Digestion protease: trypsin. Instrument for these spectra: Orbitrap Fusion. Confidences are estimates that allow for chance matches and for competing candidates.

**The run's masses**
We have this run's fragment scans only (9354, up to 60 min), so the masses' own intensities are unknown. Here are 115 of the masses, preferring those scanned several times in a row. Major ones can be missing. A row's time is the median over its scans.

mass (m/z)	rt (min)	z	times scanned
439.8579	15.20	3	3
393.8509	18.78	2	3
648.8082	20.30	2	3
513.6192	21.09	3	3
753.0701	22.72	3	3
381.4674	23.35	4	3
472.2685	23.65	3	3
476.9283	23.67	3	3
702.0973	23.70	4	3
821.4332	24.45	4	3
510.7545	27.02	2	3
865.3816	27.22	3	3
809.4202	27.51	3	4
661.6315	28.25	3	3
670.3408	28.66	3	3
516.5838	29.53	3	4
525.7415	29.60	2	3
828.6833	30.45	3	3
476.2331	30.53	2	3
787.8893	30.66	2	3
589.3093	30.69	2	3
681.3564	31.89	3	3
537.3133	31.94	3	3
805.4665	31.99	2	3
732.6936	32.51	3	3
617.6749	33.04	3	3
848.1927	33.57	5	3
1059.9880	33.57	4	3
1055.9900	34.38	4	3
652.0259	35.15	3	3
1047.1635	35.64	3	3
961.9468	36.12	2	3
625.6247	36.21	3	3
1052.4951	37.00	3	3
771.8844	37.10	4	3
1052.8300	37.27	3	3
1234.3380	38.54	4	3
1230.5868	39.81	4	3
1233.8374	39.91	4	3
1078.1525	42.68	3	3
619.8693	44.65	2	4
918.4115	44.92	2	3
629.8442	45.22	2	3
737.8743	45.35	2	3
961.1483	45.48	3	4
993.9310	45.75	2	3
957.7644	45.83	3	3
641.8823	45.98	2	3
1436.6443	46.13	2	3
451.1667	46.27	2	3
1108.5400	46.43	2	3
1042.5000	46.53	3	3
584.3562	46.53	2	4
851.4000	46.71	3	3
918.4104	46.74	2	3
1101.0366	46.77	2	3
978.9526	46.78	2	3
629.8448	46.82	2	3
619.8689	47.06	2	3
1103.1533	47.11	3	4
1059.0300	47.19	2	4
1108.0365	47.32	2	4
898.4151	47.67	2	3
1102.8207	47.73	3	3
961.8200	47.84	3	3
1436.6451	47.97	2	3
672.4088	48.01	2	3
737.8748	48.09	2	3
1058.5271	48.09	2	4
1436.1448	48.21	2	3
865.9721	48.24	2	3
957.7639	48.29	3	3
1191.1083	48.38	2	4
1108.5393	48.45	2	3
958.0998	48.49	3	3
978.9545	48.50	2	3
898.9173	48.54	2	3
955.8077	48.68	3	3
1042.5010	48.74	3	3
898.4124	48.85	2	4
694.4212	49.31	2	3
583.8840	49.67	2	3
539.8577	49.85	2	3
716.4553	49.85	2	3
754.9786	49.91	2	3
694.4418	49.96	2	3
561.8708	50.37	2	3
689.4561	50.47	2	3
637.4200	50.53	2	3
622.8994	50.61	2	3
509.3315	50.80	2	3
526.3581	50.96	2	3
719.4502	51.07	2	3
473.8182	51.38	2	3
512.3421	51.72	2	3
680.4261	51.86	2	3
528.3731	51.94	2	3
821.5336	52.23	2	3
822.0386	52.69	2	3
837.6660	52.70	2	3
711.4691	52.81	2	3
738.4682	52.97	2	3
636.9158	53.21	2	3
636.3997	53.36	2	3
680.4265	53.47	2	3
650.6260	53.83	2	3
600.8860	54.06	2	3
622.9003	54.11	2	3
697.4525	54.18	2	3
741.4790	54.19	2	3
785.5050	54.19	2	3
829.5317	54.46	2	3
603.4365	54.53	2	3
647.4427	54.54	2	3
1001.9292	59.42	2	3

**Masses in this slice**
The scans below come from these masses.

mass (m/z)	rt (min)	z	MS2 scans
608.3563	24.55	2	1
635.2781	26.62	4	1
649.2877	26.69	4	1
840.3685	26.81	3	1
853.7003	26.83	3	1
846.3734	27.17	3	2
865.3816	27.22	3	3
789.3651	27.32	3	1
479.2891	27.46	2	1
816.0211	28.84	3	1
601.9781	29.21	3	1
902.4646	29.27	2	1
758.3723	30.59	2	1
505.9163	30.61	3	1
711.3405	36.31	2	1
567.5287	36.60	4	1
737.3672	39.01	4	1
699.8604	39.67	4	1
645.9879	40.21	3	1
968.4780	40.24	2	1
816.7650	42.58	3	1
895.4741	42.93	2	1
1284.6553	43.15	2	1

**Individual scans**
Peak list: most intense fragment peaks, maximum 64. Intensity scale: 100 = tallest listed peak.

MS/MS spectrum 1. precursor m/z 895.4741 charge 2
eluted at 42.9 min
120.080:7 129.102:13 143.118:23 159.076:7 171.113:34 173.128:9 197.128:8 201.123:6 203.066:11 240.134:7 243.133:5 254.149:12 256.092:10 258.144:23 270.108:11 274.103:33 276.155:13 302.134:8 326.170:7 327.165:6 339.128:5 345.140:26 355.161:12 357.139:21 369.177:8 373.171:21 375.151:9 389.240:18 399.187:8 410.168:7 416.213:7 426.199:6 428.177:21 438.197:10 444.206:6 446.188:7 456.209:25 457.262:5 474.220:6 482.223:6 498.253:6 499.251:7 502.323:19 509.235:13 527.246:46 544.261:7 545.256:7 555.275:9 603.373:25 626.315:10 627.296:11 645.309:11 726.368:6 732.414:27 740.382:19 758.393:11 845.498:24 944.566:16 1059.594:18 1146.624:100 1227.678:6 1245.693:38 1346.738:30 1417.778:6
Possible peptides:
1. VASDATVSDVIETLIEK | firm, 99%
Fragment matches: {"276.155": "y2", "389.240": "y3", "502.323": "y4", "603.373": "y5", "732.414": "y6", "845.498": "y7", "944.566": "y8", "1059.594": "y9", "1146.624": "y10", "1245.693": "y11", "1346.738": "y12", "1417.778": "y13", "171.113": "b2", "258.144": "b3", "373.171": "b4", "444.206": "b5", "545.256": "b6", "129.102": "y1-H2O", "1227.678": "y11-H2O", "758.393": "y14-NH3^2", "240.134": "b3-H2O", "355.161": "b4-H2O", "426.199": "b5-H2O", "527.246": "b6-H2O", "626.315": "b7-H2O", "143.118": "a2", "416.213": "a5", "159.076": "AS internal", "173.128": "TV-CO internal", "201.123": "TV internal", "203.066": "SD internal", "243.133": "IE internal", "256.092": "ASD-H2O internal", "274.103": "ASD internal", "302.134": "VSD internal", "345.140": "ASDA internal", "375.151": "SDAT internal", "457.262": "IETL internal"}

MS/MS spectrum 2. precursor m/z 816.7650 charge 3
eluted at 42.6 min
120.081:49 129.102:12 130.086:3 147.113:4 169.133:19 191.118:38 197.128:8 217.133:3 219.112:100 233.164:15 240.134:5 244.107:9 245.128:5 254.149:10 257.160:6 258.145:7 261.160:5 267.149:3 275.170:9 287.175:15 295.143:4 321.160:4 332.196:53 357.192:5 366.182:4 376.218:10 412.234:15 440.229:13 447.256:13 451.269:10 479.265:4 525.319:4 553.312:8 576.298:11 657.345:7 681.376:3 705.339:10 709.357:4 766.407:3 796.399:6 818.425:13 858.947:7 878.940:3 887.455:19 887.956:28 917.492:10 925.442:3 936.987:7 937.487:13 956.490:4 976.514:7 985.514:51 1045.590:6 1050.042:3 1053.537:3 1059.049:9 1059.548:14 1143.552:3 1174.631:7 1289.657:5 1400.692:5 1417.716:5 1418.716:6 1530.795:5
Possible peptides:
1. FALFPVGWLQDEKVLEEATQK | firm, 99%
Fragment matches: {"147.113": "y1", "275.170": "y2", "376.218": "y3", "447.256": "y4", "576.298": "y5", "705.339": "y6", "818.425": "y7", "917.492": "y8", "1045.590": "y9", "1174.631": "y10", "1289.657": "y11", "1417.716": "y12", "709.357": "y12^2", "1530.795": "y13", "858.947": "y14^2", "887.455": "y15^2", "985.514": "y17^2", "1059.049": "y18^2", "219.112": "b2", "332.196": "b3", "479.265": "b4", "766.407": "b13^2", "129.102": "y1-H2O", "130.086": "y1-NH3", "257.160": "y2-H2O", "258.145": "y2-NH3", "1400.692": "y12-NH3", "878.940": "y15-NH3^2", "976.514": "y17-H2O^2", "1050.042": "y18-H2O^2", "191.118": "a2", "451.269": "a4", "169.133": "PV-CO internal", "197.128": "PV internal", "217.133": "FP-CO internal", "233.164": "LF-CO internal", "244.107": "GW internal", "245.128": "FP internal", "254.149": "PVG internal", "261.160": "LF internal", "357.192": "GWL internal", "440.229": "PVGW internal", "553.312": "PVGWL internal", "681.376": "PVGWLQ internal", "120.081": "Imm-F", "887.956": "y15^2 M+1", "1059.548": "y18^2 M+1", "1418.716": "y12 M+1"}

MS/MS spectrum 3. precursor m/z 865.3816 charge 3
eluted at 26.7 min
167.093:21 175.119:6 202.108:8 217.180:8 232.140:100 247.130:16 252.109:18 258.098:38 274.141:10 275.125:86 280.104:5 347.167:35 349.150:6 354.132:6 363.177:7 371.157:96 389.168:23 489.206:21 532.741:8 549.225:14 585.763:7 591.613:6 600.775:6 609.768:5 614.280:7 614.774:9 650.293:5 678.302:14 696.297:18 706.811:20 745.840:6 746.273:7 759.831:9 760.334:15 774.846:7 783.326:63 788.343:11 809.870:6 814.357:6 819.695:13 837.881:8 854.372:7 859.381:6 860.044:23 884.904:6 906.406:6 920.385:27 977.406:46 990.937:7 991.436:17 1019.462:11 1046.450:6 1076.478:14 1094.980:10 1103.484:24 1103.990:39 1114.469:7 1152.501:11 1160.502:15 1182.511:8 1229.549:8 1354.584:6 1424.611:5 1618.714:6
Possible peptides:
1. HHNPQHQQYANYVH(+57.02)SFSDDGR | fair, 70%
Fragment matches: {"175.119": "y1", "232.140": "y2", "347.167": "y3", "549.225": "y5", "696.297": "y6", "783.326": "y7", "977.406": "y8", "489.206": "y8^2", "1076.478": "y9", "1424.611": "y12", "990.937": "y16^2", "1103.484": "y18^2", "1160.502": "y19^2", "819.695": "y20^3", "275.125": "b2", "389.168": "b3", "614.280": "b5", "585.763": "b9^2", "678.302": "b11^2", "759.831": "b12^2", "906.406": "b14^2", "1046.450": "y17-NH3^2", "1094.980": "y18-NH3^2", "371.157": "b3-H2O", "1152.501": "b9-H2O", "247.130": "a2", "859.381": "p-H2O^3", "252.109": "HN internal", "349.150": "YAN internal", "363.177": "PQH internal", "760.334": "b12^2 M+1", "1103.990": "y18^2 M+1"}

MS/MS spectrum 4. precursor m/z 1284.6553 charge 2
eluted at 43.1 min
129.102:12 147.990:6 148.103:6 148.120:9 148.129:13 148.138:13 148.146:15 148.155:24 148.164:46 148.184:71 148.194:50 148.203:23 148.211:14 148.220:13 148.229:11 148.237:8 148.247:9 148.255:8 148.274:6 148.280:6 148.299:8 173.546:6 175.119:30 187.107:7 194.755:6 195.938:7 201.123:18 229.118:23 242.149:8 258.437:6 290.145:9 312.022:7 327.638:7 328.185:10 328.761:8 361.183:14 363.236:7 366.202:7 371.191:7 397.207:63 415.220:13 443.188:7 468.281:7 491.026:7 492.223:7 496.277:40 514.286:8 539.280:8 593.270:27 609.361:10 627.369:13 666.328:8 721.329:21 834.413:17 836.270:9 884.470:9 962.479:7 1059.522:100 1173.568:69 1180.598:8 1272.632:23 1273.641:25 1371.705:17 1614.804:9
Possible peptides:
1. DLVSVLQEANQVVNPQLQTMADR | firm, 99%
Fragment matches: {"175.119": "y1", "290.145": "y2", "361.183": "y3", "492.223": "y4", "593.270": "y5", "721.329": "y6", "834.413": "y7", "962.479": "y8", "1059.522": "y9", "1173.568": "y10", "1272.632": "y11", "1371.705": "y12", "229.118": "b2", "328.185": "b3", "415.220": "b4", "514.286": "b5", "627.369": "b6", "884.470": "b8", "397.207": "b4-H2O", "496.277": "b5-H2O", "609.361": "b6-H2O", "201.123": "a2", "187.107": "VS internal", "242.149": "LQ internal", "371.191": "LQE internal", "443.188": "QEAN internal", "1273.641": "y11 M+1"}

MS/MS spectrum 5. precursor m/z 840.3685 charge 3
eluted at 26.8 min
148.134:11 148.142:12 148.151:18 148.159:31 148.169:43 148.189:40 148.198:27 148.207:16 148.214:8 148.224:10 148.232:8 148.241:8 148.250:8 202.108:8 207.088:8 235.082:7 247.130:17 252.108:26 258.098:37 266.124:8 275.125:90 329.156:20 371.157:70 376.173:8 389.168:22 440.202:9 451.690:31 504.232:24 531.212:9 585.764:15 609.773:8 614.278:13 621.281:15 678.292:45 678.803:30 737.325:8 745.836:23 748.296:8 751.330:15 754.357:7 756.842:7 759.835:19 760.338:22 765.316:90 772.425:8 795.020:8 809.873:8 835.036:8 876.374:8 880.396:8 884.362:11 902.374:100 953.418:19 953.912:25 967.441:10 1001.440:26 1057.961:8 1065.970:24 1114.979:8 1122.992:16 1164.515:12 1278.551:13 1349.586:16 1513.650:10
Possible peptides:
1. HHNPQHQQYANYVHSFSDD(-18.01)GR | fair, 80%
Fragment matches: {"329.156": "y3", "531.212": "y5", "765.316": "y7", "902.374": "y8", "451.690": "y8^2", "1001.440": "y9", "1164.515": "y10", "1278.551": "y11", "1349.586": "y12", "953.418": "y16^2", "1065.970": "y18^2", "1122.992": "y19^2", "275.125": "b2", "389.168": "b3", "614.278": "b5", "376.173": "b6^2", "440.202": "b7^2", "504.232": "b8^2", "585.764": "b9^2", "621.281": "b10^2", "759.835": "b12^2", "748.296": "y7-NH3", "884.362": "y8-H2O", "876.374": "y15-NH3^2", "371.157": "b3-H2O", "247.130": "a2", "252.108": "HN internal", "266.124": "QH internal", "760.338": "b12^2 M+1", "953.912": "y16^2 M+1"}

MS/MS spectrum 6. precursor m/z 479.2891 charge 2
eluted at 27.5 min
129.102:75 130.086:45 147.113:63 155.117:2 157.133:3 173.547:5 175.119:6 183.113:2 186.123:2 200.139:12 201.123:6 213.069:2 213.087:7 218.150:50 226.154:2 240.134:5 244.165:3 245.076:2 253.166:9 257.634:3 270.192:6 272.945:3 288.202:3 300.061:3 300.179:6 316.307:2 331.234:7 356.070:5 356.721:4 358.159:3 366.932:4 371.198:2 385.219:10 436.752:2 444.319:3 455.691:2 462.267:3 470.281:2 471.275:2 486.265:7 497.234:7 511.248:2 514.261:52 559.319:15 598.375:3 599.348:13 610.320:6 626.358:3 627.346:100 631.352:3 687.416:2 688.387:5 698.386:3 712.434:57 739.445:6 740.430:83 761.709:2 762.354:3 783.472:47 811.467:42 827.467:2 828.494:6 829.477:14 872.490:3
Possible peptides:
1. IRDELLAK | firm, 99%
Fragment matches: {"147.113": "y1", "218.150": "y2", "331.234": "y3", "444.319": "y4", "688.387": "y6", "270.192": "b2", "385.219": "b3", "514.261": "b4", "257.634": "b4^2", "627.346": "b5", "740.430": "b6", "811.467": "b7", "129.102": "y1-H2O", "130.086": "y1-NH3", "200.139": "y2-H2O", "201.123": "y2-NH3", "827.467": "y7-NH3", "253.166": "b2-NH3", "497.234": "b4-NH3", "610.320": "b5-NH3", "486.265": "a4", "599.348": "a5", "712.434": "a6", "783.472": "a7", "470.281": "p-H2O^2", "245.076": "DE internal", "358.159": "DEL internal"}

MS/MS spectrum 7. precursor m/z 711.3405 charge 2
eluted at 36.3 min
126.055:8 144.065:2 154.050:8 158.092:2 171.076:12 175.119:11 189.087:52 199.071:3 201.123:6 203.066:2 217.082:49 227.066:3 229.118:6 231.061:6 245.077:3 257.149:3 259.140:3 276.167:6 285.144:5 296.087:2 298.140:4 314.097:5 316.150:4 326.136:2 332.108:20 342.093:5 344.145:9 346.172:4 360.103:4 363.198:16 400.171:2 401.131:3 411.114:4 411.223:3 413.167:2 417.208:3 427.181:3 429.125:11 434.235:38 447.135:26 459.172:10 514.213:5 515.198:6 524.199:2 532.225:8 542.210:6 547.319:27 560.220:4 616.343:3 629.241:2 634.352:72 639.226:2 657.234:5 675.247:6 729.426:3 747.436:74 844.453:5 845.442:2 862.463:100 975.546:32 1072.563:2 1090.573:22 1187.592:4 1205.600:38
Possible peptides:
1. SEDDLDLSIASTR | fair, 75%
2. SEDDLDLSLASTR | speculative, 25%
Fragment matches, taking the likeliest candidate: {"175.119": "y1", "276.167": "y2", "363.198": "y3", "434.235": "y4", "547.319": "y5", "634.352": "y6", "747.436": "y7", "862.463": "y8", "975.546": "y9", "1090.573": "y10", "1205.600": "y11", "217.082": "b2", "332.108": "b3", "447.135": "b4", "560.220": "b5", "675.247": "b6", "158.092": "y1-NH3", "259.140": "y2-NH3", "346.172": "y3-NH3", "417.208": "y4-NH3", "616.343": "y6-H2O", "729.426": "y7-H2O", "844.453": "y8-H2O", "845.442": "y8-NH3", "1072.563": "y10-H2O", "1187.592": "y11-H2O", "199.071": "b2-H2O", "314.097": "b3-H2O", "429.125": "b4-H2O", "542.210": "b5-H2O", "657.234": "b6-H2O", "189.087": "a2", "532.225": "a5", "201.123": "LS internal", "203.066": "DD-CO internal", "227.066": "ED-H2O internal", "229.118": "DL internal", "231.061": "DD internal", "245.077": "ED internal", "298.140": "DLS-H2O internal", "316.150": "DLS internal", "342.093": "EDD-H2O internal", "344.145": "DDL internal", "360.103": "EDD internal", "459.172": "DDLD internal"}

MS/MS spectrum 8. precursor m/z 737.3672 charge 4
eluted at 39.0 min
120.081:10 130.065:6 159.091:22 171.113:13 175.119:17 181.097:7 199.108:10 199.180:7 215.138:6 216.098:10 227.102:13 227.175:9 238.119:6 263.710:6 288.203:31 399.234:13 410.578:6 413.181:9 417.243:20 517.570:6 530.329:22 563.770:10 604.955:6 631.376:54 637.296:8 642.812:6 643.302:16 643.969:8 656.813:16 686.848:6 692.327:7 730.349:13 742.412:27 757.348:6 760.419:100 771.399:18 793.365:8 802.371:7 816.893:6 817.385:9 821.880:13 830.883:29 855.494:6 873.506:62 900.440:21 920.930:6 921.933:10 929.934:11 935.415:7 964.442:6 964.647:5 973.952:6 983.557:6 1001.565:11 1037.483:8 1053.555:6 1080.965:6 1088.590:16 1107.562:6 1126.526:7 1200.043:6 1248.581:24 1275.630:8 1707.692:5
Possible peptides:
1. RLEKEDEPEWFSGGPTSQLETIELR | firm, 99%
Fragment matches: {"175.119": "y1", "288.203": "y2", "417.243": "y3", "530.329": "y4", "631.376": "y5", "760.419": "y6", "873.506": "y7", "1001.565": "y8", "1088.590": "y9", "399.234": "b3", "771.399": "b6", "900.440": "b7", "1126.526": "b9", "563.770": "b9^2", "656.813": "b10^2", "730.349": "b11^2", "802.371": "b13^2", "830.883": "b14^2", "929.934": "b16^2", "1037.483": "b18^2", "742.412": "y6-H2O", "855.494": "y7-H2O", "983.557": "y8-H2O", "793.365": "b13-H2O^2", "821.880": "b14-H2O^2", "920.930": "b16-H2O^2", "964.442": "b17-H2O^2", "171.113": "PT-CO internal", "181.097": "PT-H2O internal", "199.108": "PT internal", "215.138": "TI internal", "216.098": "SQ internal", "227.102": "EP internal", "413.181": "PEW internal", "120.081": "Imm-F", "159.091": "Imm-W"}

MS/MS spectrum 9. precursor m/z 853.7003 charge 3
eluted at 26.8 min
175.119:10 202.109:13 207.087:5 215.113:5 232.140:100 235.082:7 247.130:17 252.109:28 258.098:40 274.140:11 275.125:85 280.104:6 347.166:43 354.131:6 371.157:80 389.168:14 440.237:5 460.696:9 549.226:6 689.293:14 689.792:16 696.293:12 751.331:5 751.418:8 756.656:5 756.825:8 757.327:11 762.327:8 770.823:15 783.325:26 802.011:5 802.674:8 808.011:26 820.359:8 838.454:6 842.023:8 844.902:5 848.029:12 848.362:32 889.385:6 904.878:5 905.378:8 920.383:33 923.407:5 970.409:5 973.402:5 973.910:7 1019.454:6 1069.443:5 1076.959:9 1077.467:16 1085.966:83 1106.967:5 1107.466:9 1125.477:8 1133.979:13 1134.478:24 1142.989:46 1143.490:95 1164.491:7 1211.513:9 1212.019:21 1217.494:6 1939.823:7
Possible peptides: unidentified

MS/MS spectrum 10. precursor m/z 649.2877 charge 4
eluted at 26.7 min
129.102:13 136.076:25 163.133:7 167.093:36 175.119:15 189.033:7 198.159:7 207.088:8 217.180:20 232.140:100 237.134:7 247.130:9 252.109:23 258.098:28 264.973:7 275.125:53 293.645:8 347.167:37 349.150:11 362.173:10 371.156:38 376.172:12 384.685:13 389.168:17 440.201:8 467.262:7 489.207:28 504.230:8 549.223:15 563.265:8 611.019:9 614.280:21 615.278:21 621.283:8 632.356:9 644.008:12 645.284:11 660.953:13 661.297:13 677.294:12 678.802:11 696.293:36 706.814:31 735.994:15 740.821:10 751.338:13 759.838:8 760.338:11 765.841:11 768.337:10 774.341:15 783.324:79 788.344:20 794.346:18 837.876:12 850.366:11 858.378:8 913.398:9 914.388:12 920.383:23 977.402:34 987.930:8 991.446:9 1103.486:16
Possible peptides:
1. HHNPQHQQYANYVH(+57.02)SFSDDGR | fair, 65%
Fragment matches: {"175.119": "y1", "232.140": "y2", "347.167": "y3", "549.223": "y5", "696.293": "y6", "783.324": "y7", "977.402": "y8", "489.207": "y8^2", "677.294": "y11^2", "794.346": "y13^2", "858.378": "y14^2", "660.953": "y16^3", "1103.486": "y18^2", "735.994": "y18^3", "275.125": "b2", "389.168": "b3", "614.280": "b5", "751.338": "b6", "376.172": "b6^2", "440.201": "b7^2", "504.230": "b8^2", "621.283": "b10^2", "759.838": "b12^2", "788.344": "b19^3", "913.398": "y15-H2O^2", "371.156": "b3-H2O", "247.130": "a2", "252.109": "HN internal", "349.150": "YAN internal", "136.076": "Imm-Y", "760.338": "b12^2 M+1"}

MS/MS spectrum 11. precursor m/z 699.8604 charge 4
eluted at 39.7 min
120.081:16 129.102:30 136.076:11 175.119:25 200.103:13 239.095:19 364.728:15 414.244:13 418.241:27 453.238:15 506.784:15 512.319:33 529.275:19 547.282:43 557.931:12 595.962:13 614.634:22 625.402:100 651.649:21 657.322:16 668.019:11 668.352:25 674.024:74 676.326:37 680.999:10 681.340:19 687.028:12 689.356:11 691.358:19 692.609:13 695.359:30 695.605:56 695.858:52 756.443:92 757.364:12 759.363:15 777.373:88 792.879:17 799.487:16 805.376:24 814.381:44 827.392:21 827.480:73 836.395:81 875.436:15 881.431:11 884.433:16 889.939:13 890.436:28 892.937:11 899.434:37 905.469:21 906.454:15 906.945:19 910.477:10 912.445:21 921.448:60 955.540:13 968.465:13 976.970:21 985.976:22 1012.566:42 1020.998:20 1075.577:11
Possible peptides:
1. LRELLMAQGLSASALEGLKTEEGSVR with a calcium ion in place of two protons (+37.947 Da); the site is not settled | good, 90%
Fragment matches: {"175.119": "y1", "418.241": "y4", "547.282": "y5", "676.326": "y6", "777.373": "y7", "905.469": "y8", "453.238": "y8^2", "1075.577": "y10", "757.364": "y14^2", "792.879": "y15^2", "836.395": "y16^2", "557.931": "y16^3", "892.937": "y17^2", "921.448": "y18^2", "614.634": "y18^3", "657.322": "y19^3", "1020.998": "y20^2", "680.999": "y20^3", "512.319": "b4", "625.402": "b5", "756.443": "b6", "827.480": "b7", "414.244": "b7^2", "955.540": "b8", "1012.566": "b9", "506.784": "b9^2", "889.939": "b17^2", "674.024": "b19^3", "529.275": "y5-H2O", "759.363": "y7-H2O", "827.392": "y16-H2O^2", "884.433": "y17-NH3^2", "912.445": "y18-H2O^2", "976.970": "y19-NH3^2", "881.431": "b17-NH3^2", "799.487": "a7", "695.359": "p-H2O^4", "695.605": "p-NH3^4", "200.103": "AQ internal", "681.340": "y20^3 M+1", "695.858": "p-NH3^4 M+1"}

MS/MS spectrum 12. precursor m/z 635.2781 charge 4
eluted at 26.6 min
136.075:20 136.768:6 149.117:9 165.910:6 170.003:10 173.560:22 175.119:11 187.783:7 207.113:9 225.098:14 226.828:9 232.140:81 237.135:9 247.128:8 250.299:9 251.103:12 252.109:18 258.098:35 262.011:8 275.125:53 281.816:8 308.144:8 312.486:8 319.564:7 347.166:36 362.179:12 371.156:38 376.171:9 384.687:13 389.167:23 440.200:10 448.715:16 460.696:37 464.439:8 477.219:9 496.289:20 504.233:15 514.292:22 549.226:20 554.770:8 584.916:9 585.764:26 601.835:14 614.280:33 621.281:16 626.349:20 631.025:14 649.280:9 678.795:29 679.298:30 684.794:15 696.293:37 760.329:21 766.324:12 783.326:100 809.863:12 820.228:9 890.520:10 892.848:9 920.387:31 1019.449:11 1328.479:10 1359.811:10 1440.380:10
Possible peptides:
1. HHNPQHQQYAN(+0.98)YVHSFSDDGR | firm, 99%
Fragment matches: {"175.119": "y1", "232.140": "y2", "347.166": "y3", "549.226": "y5", "696.293": "y6", "783.326": "y7", "920.387": "y8", "460.696": "y8^2", "1019.449": "y9", "649.280": "y11^2", "684.794": "y12^2", "766.324": "y13^2", "275.125": "b2", "389.167": "b3", "614.280": "b5", "376.171": "b6^2", "440.200": "b7^2", "504.233": "b8^2", "585.764": "b9^2", "621.281": "b10^2", "678.795": "b11^2", "760.329": "b12^2", "809.863": "b13^2", "371.156": "b3-H2O", "247.128": "a2", "631.025": "p-NH3^4", "225.098": "HS internal", "237.135": "VH internal", "252.109": "HN internal", "477.219": "HNPQ internal", "136.075": "Imm-Y", "679.298": "b11^2 M+1"}

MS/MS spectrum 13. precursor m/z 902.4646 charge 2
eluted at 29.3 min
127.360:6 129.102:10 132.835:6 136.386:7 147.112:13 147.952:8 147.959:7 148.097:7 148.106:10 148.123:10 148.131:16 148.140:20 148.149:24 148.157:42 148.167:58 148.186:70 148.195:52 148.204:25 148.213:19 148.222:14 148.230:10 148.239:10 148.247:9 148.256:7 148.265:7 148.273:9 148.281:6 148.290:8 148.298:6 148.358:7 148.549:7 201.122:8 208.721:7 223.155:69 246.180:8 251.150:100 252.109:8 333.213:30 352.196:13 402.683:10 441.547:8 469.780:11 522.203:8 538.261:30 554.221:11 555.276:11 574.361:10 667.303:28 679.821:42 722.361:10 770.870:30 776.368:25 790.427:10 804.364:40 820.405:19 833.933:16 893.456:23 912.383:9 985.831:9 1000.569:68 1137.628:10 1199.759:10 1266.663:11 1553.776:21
Possible peptides:
1. HLTADEHPLSEQISVK | firm, 99%
Fragment matches: {"147.112": "y1", "246.180": "y2", "333.213": "y3", "574.361": "y5", "790.427": "y7", "1000.569": "y9", "1137.628": "y10", "1266.663": "y11", "1553.776": "y14", "833.933": "y15^2", "251.150": "b2", "352.196": "b3", "538.261": "b5", "667.303": "b6", "804.364": "b7", "679.821": "b12^2", "129.102": "y1-H2O", "770.870": "b14-H2O^2", "820.405": "b15-H2O^2", "223.155": "a2", "776.368": "a7", "893.456": "p-H2O^2", "201.122": "LS internal", "555.276": "PLSEQ internal"}

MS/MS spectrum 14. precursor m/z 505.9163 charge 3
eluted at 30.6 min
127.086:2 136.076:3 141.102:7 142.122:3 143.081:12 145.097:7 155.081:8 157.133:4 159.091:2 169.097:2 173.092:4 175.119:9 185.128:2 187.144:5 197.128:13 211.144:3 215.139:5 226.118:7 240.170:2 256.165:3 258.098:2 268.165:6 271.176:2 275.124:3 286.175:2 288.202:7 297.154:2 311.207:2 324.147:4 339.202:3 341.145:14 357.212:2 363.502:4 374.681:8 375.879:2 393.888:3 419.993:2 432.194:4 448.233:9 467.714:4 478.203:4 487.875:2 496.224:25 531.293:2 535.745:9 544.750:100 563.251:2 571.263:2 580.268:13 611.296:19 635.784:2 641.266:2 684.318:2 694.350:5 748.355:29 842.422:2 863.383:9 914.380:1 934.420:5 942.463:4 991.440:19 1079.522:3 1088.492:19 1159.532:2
Possible peptides:
1. AALTAPGADHYC(+57.02)LR | firm, 99%
Fragment matches: {"175.119": "y1", "288.202": "y2", "448.233": "y3", "611.296": "y4", "748.355": "y5", "374.681": "y5^2", "863.383": "y6", "432.194": "y6^2", "934.420": "y7", "467.714": "y7^2", "991.440": "y8", "496.224": "y8^2", "1088.492": "y9", "544.750": "y9^2", "1159.532": "y10", "580.268": "y10^2", "143.081": "b2", "256.165": "b3", "357.212": "b4", "271.176": "y2-NH3", "535.745": "y9-H2O^2", "571.263": "y10-H2O^2", "339.202": "b4-H2O", "127.086": "PG-CO internal", "141.102": "AP-CO internal", "145.097": "TA-CO internal", "155.081": "PG internal", "157.133": "AL-CO internal", "169.097": "AP internal", "173.092": "TA internal", "185.128": "AL internal", "187.144": "LT-CO internal", "197.128": "LT-H2O internal", "215.139": "LT internal", "226.118": "APG internal", "268.165": "ALT-H2O internal", "286.175": "ALT internal", "297.154": "APGA internal", "341.145": "PGAD internal", "478.203": "PGADH internal", "641.266": "PGADHY internal", "136.076": "Imm-Y"}

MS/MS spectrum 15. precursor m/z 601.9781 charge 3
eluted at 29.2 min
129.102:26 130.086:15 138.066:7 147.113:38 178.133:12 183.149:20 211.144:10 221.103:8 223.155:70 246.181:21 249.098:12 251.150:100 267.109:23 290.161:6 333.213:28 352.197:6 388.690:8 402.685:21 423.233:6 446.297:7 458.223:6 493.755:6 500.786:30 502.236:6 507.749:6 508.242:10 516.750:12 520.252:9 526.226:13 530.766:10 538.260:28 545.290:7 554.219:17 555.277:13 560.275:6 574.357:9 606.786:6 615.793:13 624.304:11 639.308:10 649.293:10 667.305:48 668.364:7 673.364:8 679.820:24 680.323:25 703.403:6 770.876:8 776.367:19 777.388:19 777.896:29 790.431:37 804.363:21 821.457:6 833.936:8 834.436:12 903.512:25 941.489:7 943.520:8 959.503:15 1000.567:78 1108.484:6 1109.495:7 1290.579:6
Same neutral mass as scan 13, at another charge and at about the same time. Recurring here: that scan's b12^2, y1, y2, y3, y5, y7, y9 and y15^2.
Possible peptides:
1. HLTADEHPLSEQISVK | firm, 99%
Fragment matches: {"147.113": "y1", "246.181": "y2", "333.213": "y3", "446.297": "y4", "574.357": "y5", "703.403": "y6", "790.431": "y7", "903.512": "y8", "1000.567": "y9", "500.786": "y9^2", "777.388": "y14^2", "833.936": "y15^2", "251.150": "b2", "352.197": "b3", "423.233": "b4", "538.260": "b5", "667.305": "b6", "804.363": "b7", "402.685": "b7^2", "507.749": "b9^2", "615.793": "b11^2", "679.820": "b12^2", "129.102": "y1-H2O", "130.086": "y1-NH3", "520.252": "b5-H2O", "649.293": "b6-H2O", "606.786": "b11-H2O^2", "770.876": "b14-H2O^2", "223.155": "a2", "639.308": "a6", "776.367": "a7", "183.149": "PL-CO internal", "211.144": "PL internal", "249.098": "EH-H2O internal", "267.109": "EH internal", "458.223": "LSEQ internal", "555.277": "PLSEQ internal", "668.364": "PLSEQI internal", "680.323": "b12^2 M+1", "777.896": "y14^2 M+1", "834.436": "y15^2 M+1"}

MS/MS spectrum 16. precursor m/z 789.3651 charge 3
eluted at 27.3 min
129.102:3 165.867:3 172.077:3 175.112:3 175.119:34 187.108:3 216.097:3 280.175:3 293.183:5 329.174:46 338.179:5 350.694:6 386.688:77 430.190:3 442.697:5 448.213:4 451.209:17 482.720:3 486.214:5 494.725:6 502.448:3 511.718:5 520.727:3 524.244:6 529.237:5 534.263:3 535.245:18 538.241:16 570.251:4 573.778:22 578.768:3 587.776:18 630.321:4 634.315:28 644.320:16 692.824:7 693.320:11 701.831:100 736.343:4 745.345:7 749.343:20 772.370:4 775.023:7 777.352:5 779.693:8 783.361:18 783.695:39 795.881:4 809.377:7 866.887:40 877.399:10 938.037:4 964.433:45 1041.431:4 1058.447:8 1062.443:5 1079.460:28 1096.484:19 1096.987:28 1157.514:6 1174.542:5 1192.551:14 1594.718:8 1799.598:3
Possible peptides:
1. RRQTDDESSVLDSQDVSSADR | firm, 99%
Fragment matches: {"175.119": "y1", "448.213": "y4", "535.245": "y5", "634.315": "y6", "749.343": "y7", "877.399": "y8", "964.433": "y9", "482.720": "y9^2", "1079.460": "y10", "1192.551": "y11", "1594.718": "y15", "329.174": "b5^2", "772.370": "b6", "386.688": "b6^2", "451.209": "b7^2", "494.725": "b8^2", "538.241": "b9^2", "1174.542": "b10", "587.776": "b10^2", "644.320": "b11^2", "701.831": "b12^2", "745.345": "b13^2", "809.377": "b14^2", "866.887": "b15^2", "1096.484": "b20^2", "216.097": "y4-NH3^2", "1096.987": "y20-NH3^2", "442.697": "b7-NH3^2", "486.214": "b8-NH3^2", "1058.447": "b9-NH3", "529.237": "b9-H2O^2", "1157.514": "b10-NH3", "578.768": "b10-H2O^2", "692.824": "b12-H2O^2", "693.320": "b12-NH3^2", "736.343": "b13-H2O^2", "783.361": "p-H2O^3", "783.695": "p-NH3^3", "187.108": "SV internal", "430.190": "SQDV internal"}

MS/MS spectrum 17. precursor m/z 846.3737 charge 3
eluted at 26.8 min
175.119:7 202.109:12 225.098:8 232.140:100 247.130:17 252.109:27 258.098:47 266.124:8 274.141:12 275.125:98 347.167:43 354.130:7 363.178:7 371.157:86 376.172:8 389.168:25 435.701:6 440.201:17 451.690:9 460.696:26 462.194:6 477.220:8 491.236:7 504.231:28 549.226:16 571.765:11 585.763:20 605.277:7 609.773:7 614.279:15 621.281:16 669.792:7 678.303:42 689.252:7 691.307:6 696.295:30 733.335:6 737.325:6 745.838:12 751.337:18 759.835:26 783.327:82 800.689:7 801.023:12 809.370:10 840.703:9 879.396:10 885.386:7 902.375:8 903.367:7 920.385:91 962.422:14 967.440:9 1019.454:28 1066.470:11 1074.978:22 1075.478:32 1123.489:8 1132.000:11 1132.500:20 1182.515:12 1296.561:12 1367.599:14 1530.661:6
Compared with scan 12, the neutral mass is about 0.98 Da lighter. Shared peaks include that scan's y2, y3, y5, y6, y7, y8, y8^2 and y9. Shifted by that mass, divided by the ion's charge: that scan's b11^2 to 678.303, b12^2 to 759.835, b13^2 to 809.370.
Possible peptides:
1. HHNPQHQQYANYVHSFSDDGR | firm, 99%
Fragment matches: {"175.119": "y1", "232.140": "y2", "347.167": "y3", "462.194": "y4", "549.226": "y5", "696.295": "y6", "783.327": "y7", "920.385": "y8", "460.696": "y8^2", "1019.454": "y9", "1182.515": "y10", "1296.561": "y11", "1367.599": "y12", "1530.661": "y13", "962.422": "y16^2", "1074.978": "y18^2", "1132.000": "y19^2", "800.689": "y20^3", "275.125": "b2", "389.168": "b3", "614.279": "b5", "751.337": "b6", "376.172": "b6^2", "879.396": "b7", "440.201": "b7^2", "504.231": "b8^2", "585.763": "b9^2", "621.281": "b10^2", "678.303": "b11^2", "759.835": "b12^2", "809.370": "b13^2", "902.375": "y8-H2O", "903.367": "y8-NH3", "451.690": "y8-H2O^2", "885.386": "y15-NH3^2", "1066.470": "y18-NH3^2", "1123.489": "y19-NH3^2", "371.157": "b3-H2O", "669.792": "b11-NH3^2", "247.130": "a2", "840.703": "p-NH3^3", "225.098": "HS internal", "252.109": "HN internal", "266.124": "QH internal", "363.178": "PQH internal", "477.220": "HNPQ internal", "491.236": "PQHQ internal", "801.023": "y20^3 M+1", "1075.478": "y18^2 M+1", "1132.500": "y19^2 M+1"}

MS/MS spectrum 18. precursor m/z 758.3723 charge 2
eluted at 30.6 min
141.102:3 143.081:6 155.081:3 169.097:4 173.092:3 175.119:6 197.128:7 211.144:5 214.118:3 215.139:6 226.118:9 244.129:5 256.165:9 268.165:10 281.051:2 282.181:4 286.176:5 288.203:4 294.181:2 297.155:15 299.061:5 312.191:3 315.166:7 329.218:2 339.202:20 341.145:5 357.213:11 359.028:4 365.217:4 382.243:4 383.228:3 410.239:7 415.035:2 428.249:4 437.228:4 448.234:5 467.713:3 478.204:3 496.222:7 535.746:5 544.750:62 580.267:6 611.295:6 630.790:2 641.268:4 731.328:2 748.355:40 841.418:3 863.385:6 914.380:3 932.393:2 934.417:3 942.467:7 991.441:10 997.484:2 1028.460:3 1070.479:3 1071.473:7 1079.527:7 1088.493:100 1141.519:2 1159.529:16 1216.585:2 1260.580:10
Same neutral mass as scan 14, in a different charge state and at about the same time. Shared peaks include that scan's y7, y7^2, y8, y8^2, y9, y9^2, y10 and y10^2.
Possible peptides:
1. AALTAPGADHYC(+57.02)LR | firm, 99%
Fragment matches: {"175.119": "y1", "288.203": "y2", "448.234": "y3", "611.295": "y4", "748.355": "y5", "863.385": "y6", "934.417": "y7", "467.713": "y7^2", "991.441": "y8", "496.222": "y8^2", "1088.493": "y9", "544.750": "y9^2", "1159.529": "y10", "580.267": "y10^2", "1260.580": "y11", "630.790": "y11^2", "143.081": "b2", "256.165": "b3", "357.213": "b4", "428.249": "b5", "731.328": "y5-NH3", "1070.479": "y9-H2O", "1071.473": "y9-NH3", "535.746": "y9-H2O^2", "1141.519": "y10-H2O", "339.202": "b4-H2O", "410.239": "b5-H2O", "329.218": "a4", "141.102": "AP-CO internal", "155.081": "PG internal", "169.097": "AP internal", "173.092": "TA internal", "197.128": "LT-H2O internal", "215.139": "LT internal", "226.118": "APG internal", "268.165": "ALT-H2O internal", "286.176": "ALT internal", "297.155": "APGA internal", "341.145": "PGAD internal", "383.228": "LTAP internal", "478.204": "PGADH internal", "641.268": "PGADHY internal"}

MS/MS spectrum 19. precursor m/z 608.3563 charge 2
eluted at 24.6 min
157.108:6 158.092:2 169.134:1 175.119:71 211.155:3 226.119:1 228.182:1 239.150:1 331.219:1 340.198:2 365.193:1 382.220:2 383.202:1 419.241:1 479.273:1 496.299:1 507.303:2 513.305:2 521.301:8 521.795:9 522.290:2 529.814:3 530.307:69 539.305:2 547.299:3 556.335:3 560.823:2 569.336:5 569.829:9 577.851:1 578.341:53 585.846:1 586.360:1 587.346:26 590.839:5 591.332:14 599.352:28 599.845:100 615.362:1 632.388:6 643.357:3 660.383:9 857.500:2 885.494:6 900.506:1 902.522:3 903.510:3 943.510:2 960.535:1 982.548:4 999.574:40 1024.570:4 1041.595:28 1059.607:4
Possible peptides:
1. RVYQIPQRR | firm, 99%
Fragment matches: {"175.119": "y1", "331.219": "y2", "556.335": "y4", "960.535": "y7", "1059.607": "y8", "530.307": "y8^2", "419.241": "b3", "547.299": "b4", "660.383": "b5", "885.494": "b7", "1041.595": "b8", "521.301": "b8^2", "157.108": "y1-H2O", "158.092": "y1-NH3", "539.305": "y4-NH3", "943.510": "y7-NH3", "521.795": "y8-NH3^2", "239.150": "b2-NH3", "643.357": "b5-NH3", "1024.570": "b8-NH3", "228.182": "a2", "632.388": "a5", "857.500": "a7", "599.352": "p-H2O^2", "599.845": "p-NH3^2", "226.119": "PQ internal", "382.220": "PQR internal"}

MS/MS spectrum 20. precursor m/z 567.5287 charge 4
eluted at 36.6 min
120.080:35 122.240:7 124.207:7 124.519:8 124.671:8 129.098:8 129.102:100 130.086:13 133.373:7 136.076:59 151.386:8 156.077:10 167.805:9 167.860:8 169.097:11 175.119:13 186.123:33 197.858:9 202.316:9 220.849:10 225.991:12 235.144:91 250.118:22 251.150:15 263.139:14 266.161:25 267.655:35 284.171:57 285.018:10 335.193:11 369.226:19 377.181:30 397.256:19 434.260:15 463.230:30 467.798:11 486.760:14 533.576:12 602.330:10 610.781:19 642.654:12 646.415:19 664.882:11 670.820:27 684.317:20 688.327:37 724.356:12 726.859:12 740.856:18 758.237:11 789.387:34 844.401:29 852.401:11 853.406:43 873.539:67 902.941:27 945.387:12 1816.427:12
Possible peptides:
1. GKNYVEEEDRFLVC(+57.02)MLHK | firm, 99%
Fragment matches: {"284.171": "y2", "397.256": "y3", "688.327": "y5", "263.139": "y6^3", "602.330": "y9^2", "724.356": "y11^2", "853.406": "y13^2", "902.941": "y14^2", "186.123": "b2", "463.230": "b4", "610.781": "b10^2", "684.317": "b11^2", "740.856": "b12^2", "129.102": "y1-H2O", "130.086": "y1-NH3", "266.161": "y2-H2O", "844.401": "y13-H2O^2", "169.097": "b2-NH3", "377.181": "NYV internal", "120.080": "Imm-F", "136.076": "Imm-Y"}

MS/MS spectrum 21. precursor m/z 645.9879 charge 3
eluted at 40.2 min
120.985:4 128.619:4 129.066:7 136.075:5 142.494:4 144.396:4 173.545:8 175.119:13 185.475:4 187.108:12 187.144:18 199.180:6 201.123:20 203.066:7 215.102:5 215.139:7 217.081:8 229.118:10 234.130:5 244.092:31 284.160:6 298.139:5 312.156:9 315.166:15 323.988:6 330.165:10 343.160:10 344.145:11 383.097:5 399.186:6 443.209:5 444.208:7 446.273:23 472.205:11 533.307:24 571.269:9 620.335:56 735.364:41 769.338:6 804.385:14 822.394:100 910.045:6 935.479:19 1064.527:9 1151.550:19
Possible peptides:
1. GADVEVTLSEISDSSGTIR | firm, 99%
Fragment matches: {"175.119": "y1", "446.273": "y4", "533.307": "y5", "620.335": "y6", "735.364": "y7", "822.394": "y8", "935.479": "y9", "1064.527": "y10", "1151.550": "y11", "129.066": "b2", "244.092": "b3", "343.160": "b4", "472.205": "b5", "571.269": "b6", "804.385": "y8-H2O", "315.166": "a4", "444.208": "a5", "187.108": "DV-CO internal", "187.144": "TL-CO internal", "201.123": "VT internal", "203.066": "SD internal", "215.102": "DV internal", "215.139": "TL internal", "217.081": "SE internal", "229.118": "VE internal", "312.156": "EVT-H2O internal", "330.165": "EVT internal", "344.145": "DVE internal"}

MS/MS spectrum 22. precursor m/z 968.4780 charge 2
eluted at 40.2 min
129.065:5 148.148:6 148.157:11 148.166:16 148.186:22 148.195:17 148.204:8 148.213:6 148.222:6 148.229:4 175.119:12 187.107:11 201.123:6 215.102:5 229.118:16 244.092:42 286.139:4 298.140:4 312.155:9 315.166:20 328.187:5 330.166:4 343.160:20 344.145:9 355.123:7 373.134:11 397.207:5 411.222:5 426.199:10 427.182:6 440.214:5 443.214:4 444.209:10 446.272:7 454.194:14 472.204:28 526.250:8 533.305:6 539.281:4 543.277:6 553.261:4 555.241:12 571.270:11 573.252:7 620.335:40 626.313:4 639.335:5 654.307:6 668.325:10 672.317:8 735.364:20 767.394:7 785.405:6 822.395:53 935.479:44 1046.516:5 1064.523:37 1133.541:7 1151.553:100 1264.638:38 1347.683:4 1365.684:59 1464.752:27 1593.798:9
The same neutral mass as scan 21, at another charge and at about the same time. The peaks in common include scan 21's y4, y5, y6, y7, y8, y9, y10 and y11.
Possible peptides:
1. GADVEVTLSEISDSSGTIR | firm, 99%
Fragment matches: {"175.119": "y1", "446.272": "y4", "533.305": "y5", "620.335": "y6", "735.364": "y7", "822.395": "y8", "935.479": "y9", "1064.523": "y10", "1151.553": "y11", "1264.638": "y12", "1365.684": "y13", "1464.752": "y14", "1593.798": "y15", "129.065": "b2", "244.092": "b3", "343.160": "b4", "472.204": "b5", "571.270": "b6", "672.317": "b7", "785.405": "b8", "1046.516": "y10-H2O", "1133.541": "y11-H2O", "1347.683": "y13-H2O", "454.194": "b5-H2O", "553.261": "b6-H2O", "654.307": "b7-H2O", "767.394": "b8-H2O", "315.166": "a4", "444.209": "a5", "543.277": "a6", "187.107": "DV-CO internal", "201.123": "VT internal", "215.102": "DV internal", "229.118": "VE internal", "286.139": "ADV internal", "312.155": "EVT-H2O internal", "328.187": "VEV internal", "330.166": "EVT internal", "344.145": "DVE internal", "443.214": "DVEV internal"}

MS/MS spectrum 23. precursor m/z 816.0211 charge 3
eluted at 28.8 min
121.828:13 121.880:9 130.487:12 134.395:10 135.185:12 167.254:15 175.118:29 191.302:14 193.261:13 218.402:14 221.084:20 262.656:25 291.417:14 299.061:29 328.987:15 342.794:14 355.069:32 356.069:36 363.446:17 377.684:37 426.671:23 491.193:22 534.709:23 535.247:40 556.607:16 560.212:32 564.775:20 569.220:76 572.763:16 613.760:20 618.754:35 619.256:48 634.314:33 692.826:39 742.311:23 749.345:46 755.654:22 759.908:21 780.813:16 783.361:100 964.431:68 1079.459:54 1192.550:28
Compared with scan 16, this peptide measures about 79.97 Da heavier. Shared peaks include that scan's y1, y5, y6, y7, y9, y10 and y11. Shifted by that mass, divided by the ion's charge: scan 16's b6^2 to 426.671, b7^2 to 491.193, b8^2 to 534.709.
Possible peptides:
1. RRQT(+79.97)DDESSVLDSQDVSSADR | firm, 98%
Fragment matches: {"175.118": "y1", "535.247": "y5", "634.314": "y6", "749.345": "y7", "964.431": "y9", "1079.459": "y10", "1192.550": "y11", "426.671": "b6^2", "491.193": "b7^2", "534.709": "b8^2", "262.656": "b4-H3PO4^2", "377.684": "b6-H3PO4^2", "569.220": "b9-H2O^2", "618.754": "b10-H2O^2", "692.826": "b12-H3PO4^2", "783.361": "p-H3PO4^3", "619.256": "b10-H2O^2 M+1"}

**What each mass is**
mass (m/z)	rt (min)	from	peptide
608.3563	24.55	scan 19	RVYQIPQRR
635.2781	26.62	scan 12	HHNPQHQQYAN(+0.98)YVHSFSDDGR
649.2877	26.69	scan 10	HHNPQHQQYANYVH(+57.02)SFSDDGR (uncertain)
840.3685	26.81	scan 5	HHNPQHQQYANYVHSFSDD(-18.01)GR (uncertain)
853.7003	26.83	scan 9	unlabelled
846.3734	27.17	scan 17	HHNPQHQQYANYVHSFSDDGR
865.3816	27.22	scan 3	HHNPQHQQYANYVH(+57.02)SFSDDGR (uncertain)
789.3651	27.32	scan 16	RRQTDDESSVLDSQDVSSADR
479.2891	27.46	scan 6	IRDELLAK
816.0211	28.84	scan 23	RRQT(+79.97)DDESSVLDSQDVSSADR
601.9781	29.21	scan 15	HLTADEHPLSEQISVK
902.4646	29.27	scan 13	HLTADEHPLSEQISVK
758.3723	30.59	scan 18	AALTAPGADHYC(+57.02)LR
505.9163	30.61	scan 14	AALTAPGADHYC(+57.02)LR
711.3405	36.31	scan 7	SEDDLDLSIASTR (I or L uncertain)
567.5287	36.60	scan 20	GKNYVEEEDRFLVC(+57.02)MLHK
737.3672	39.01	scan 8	RLEKEDEPEWFSGGPTSQLETIELR
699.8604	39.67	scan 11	LRELLMAQGLSASALEGLKTEEGSVR with a calcium ion in place of two protons (+37.947 Da); the site is not settled
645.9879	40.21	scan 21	GADVEVTLSEISDSSGTIR
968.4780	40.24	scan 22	GADVEVTLSEISDSSGTIR
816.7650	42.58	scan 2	FALFPVGWLQDEKVLEEATQK
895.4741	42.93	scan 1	VASDATVSDVIETLIEK
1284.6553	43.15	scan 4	DLVSVLQEANQVVNPQLQTMADR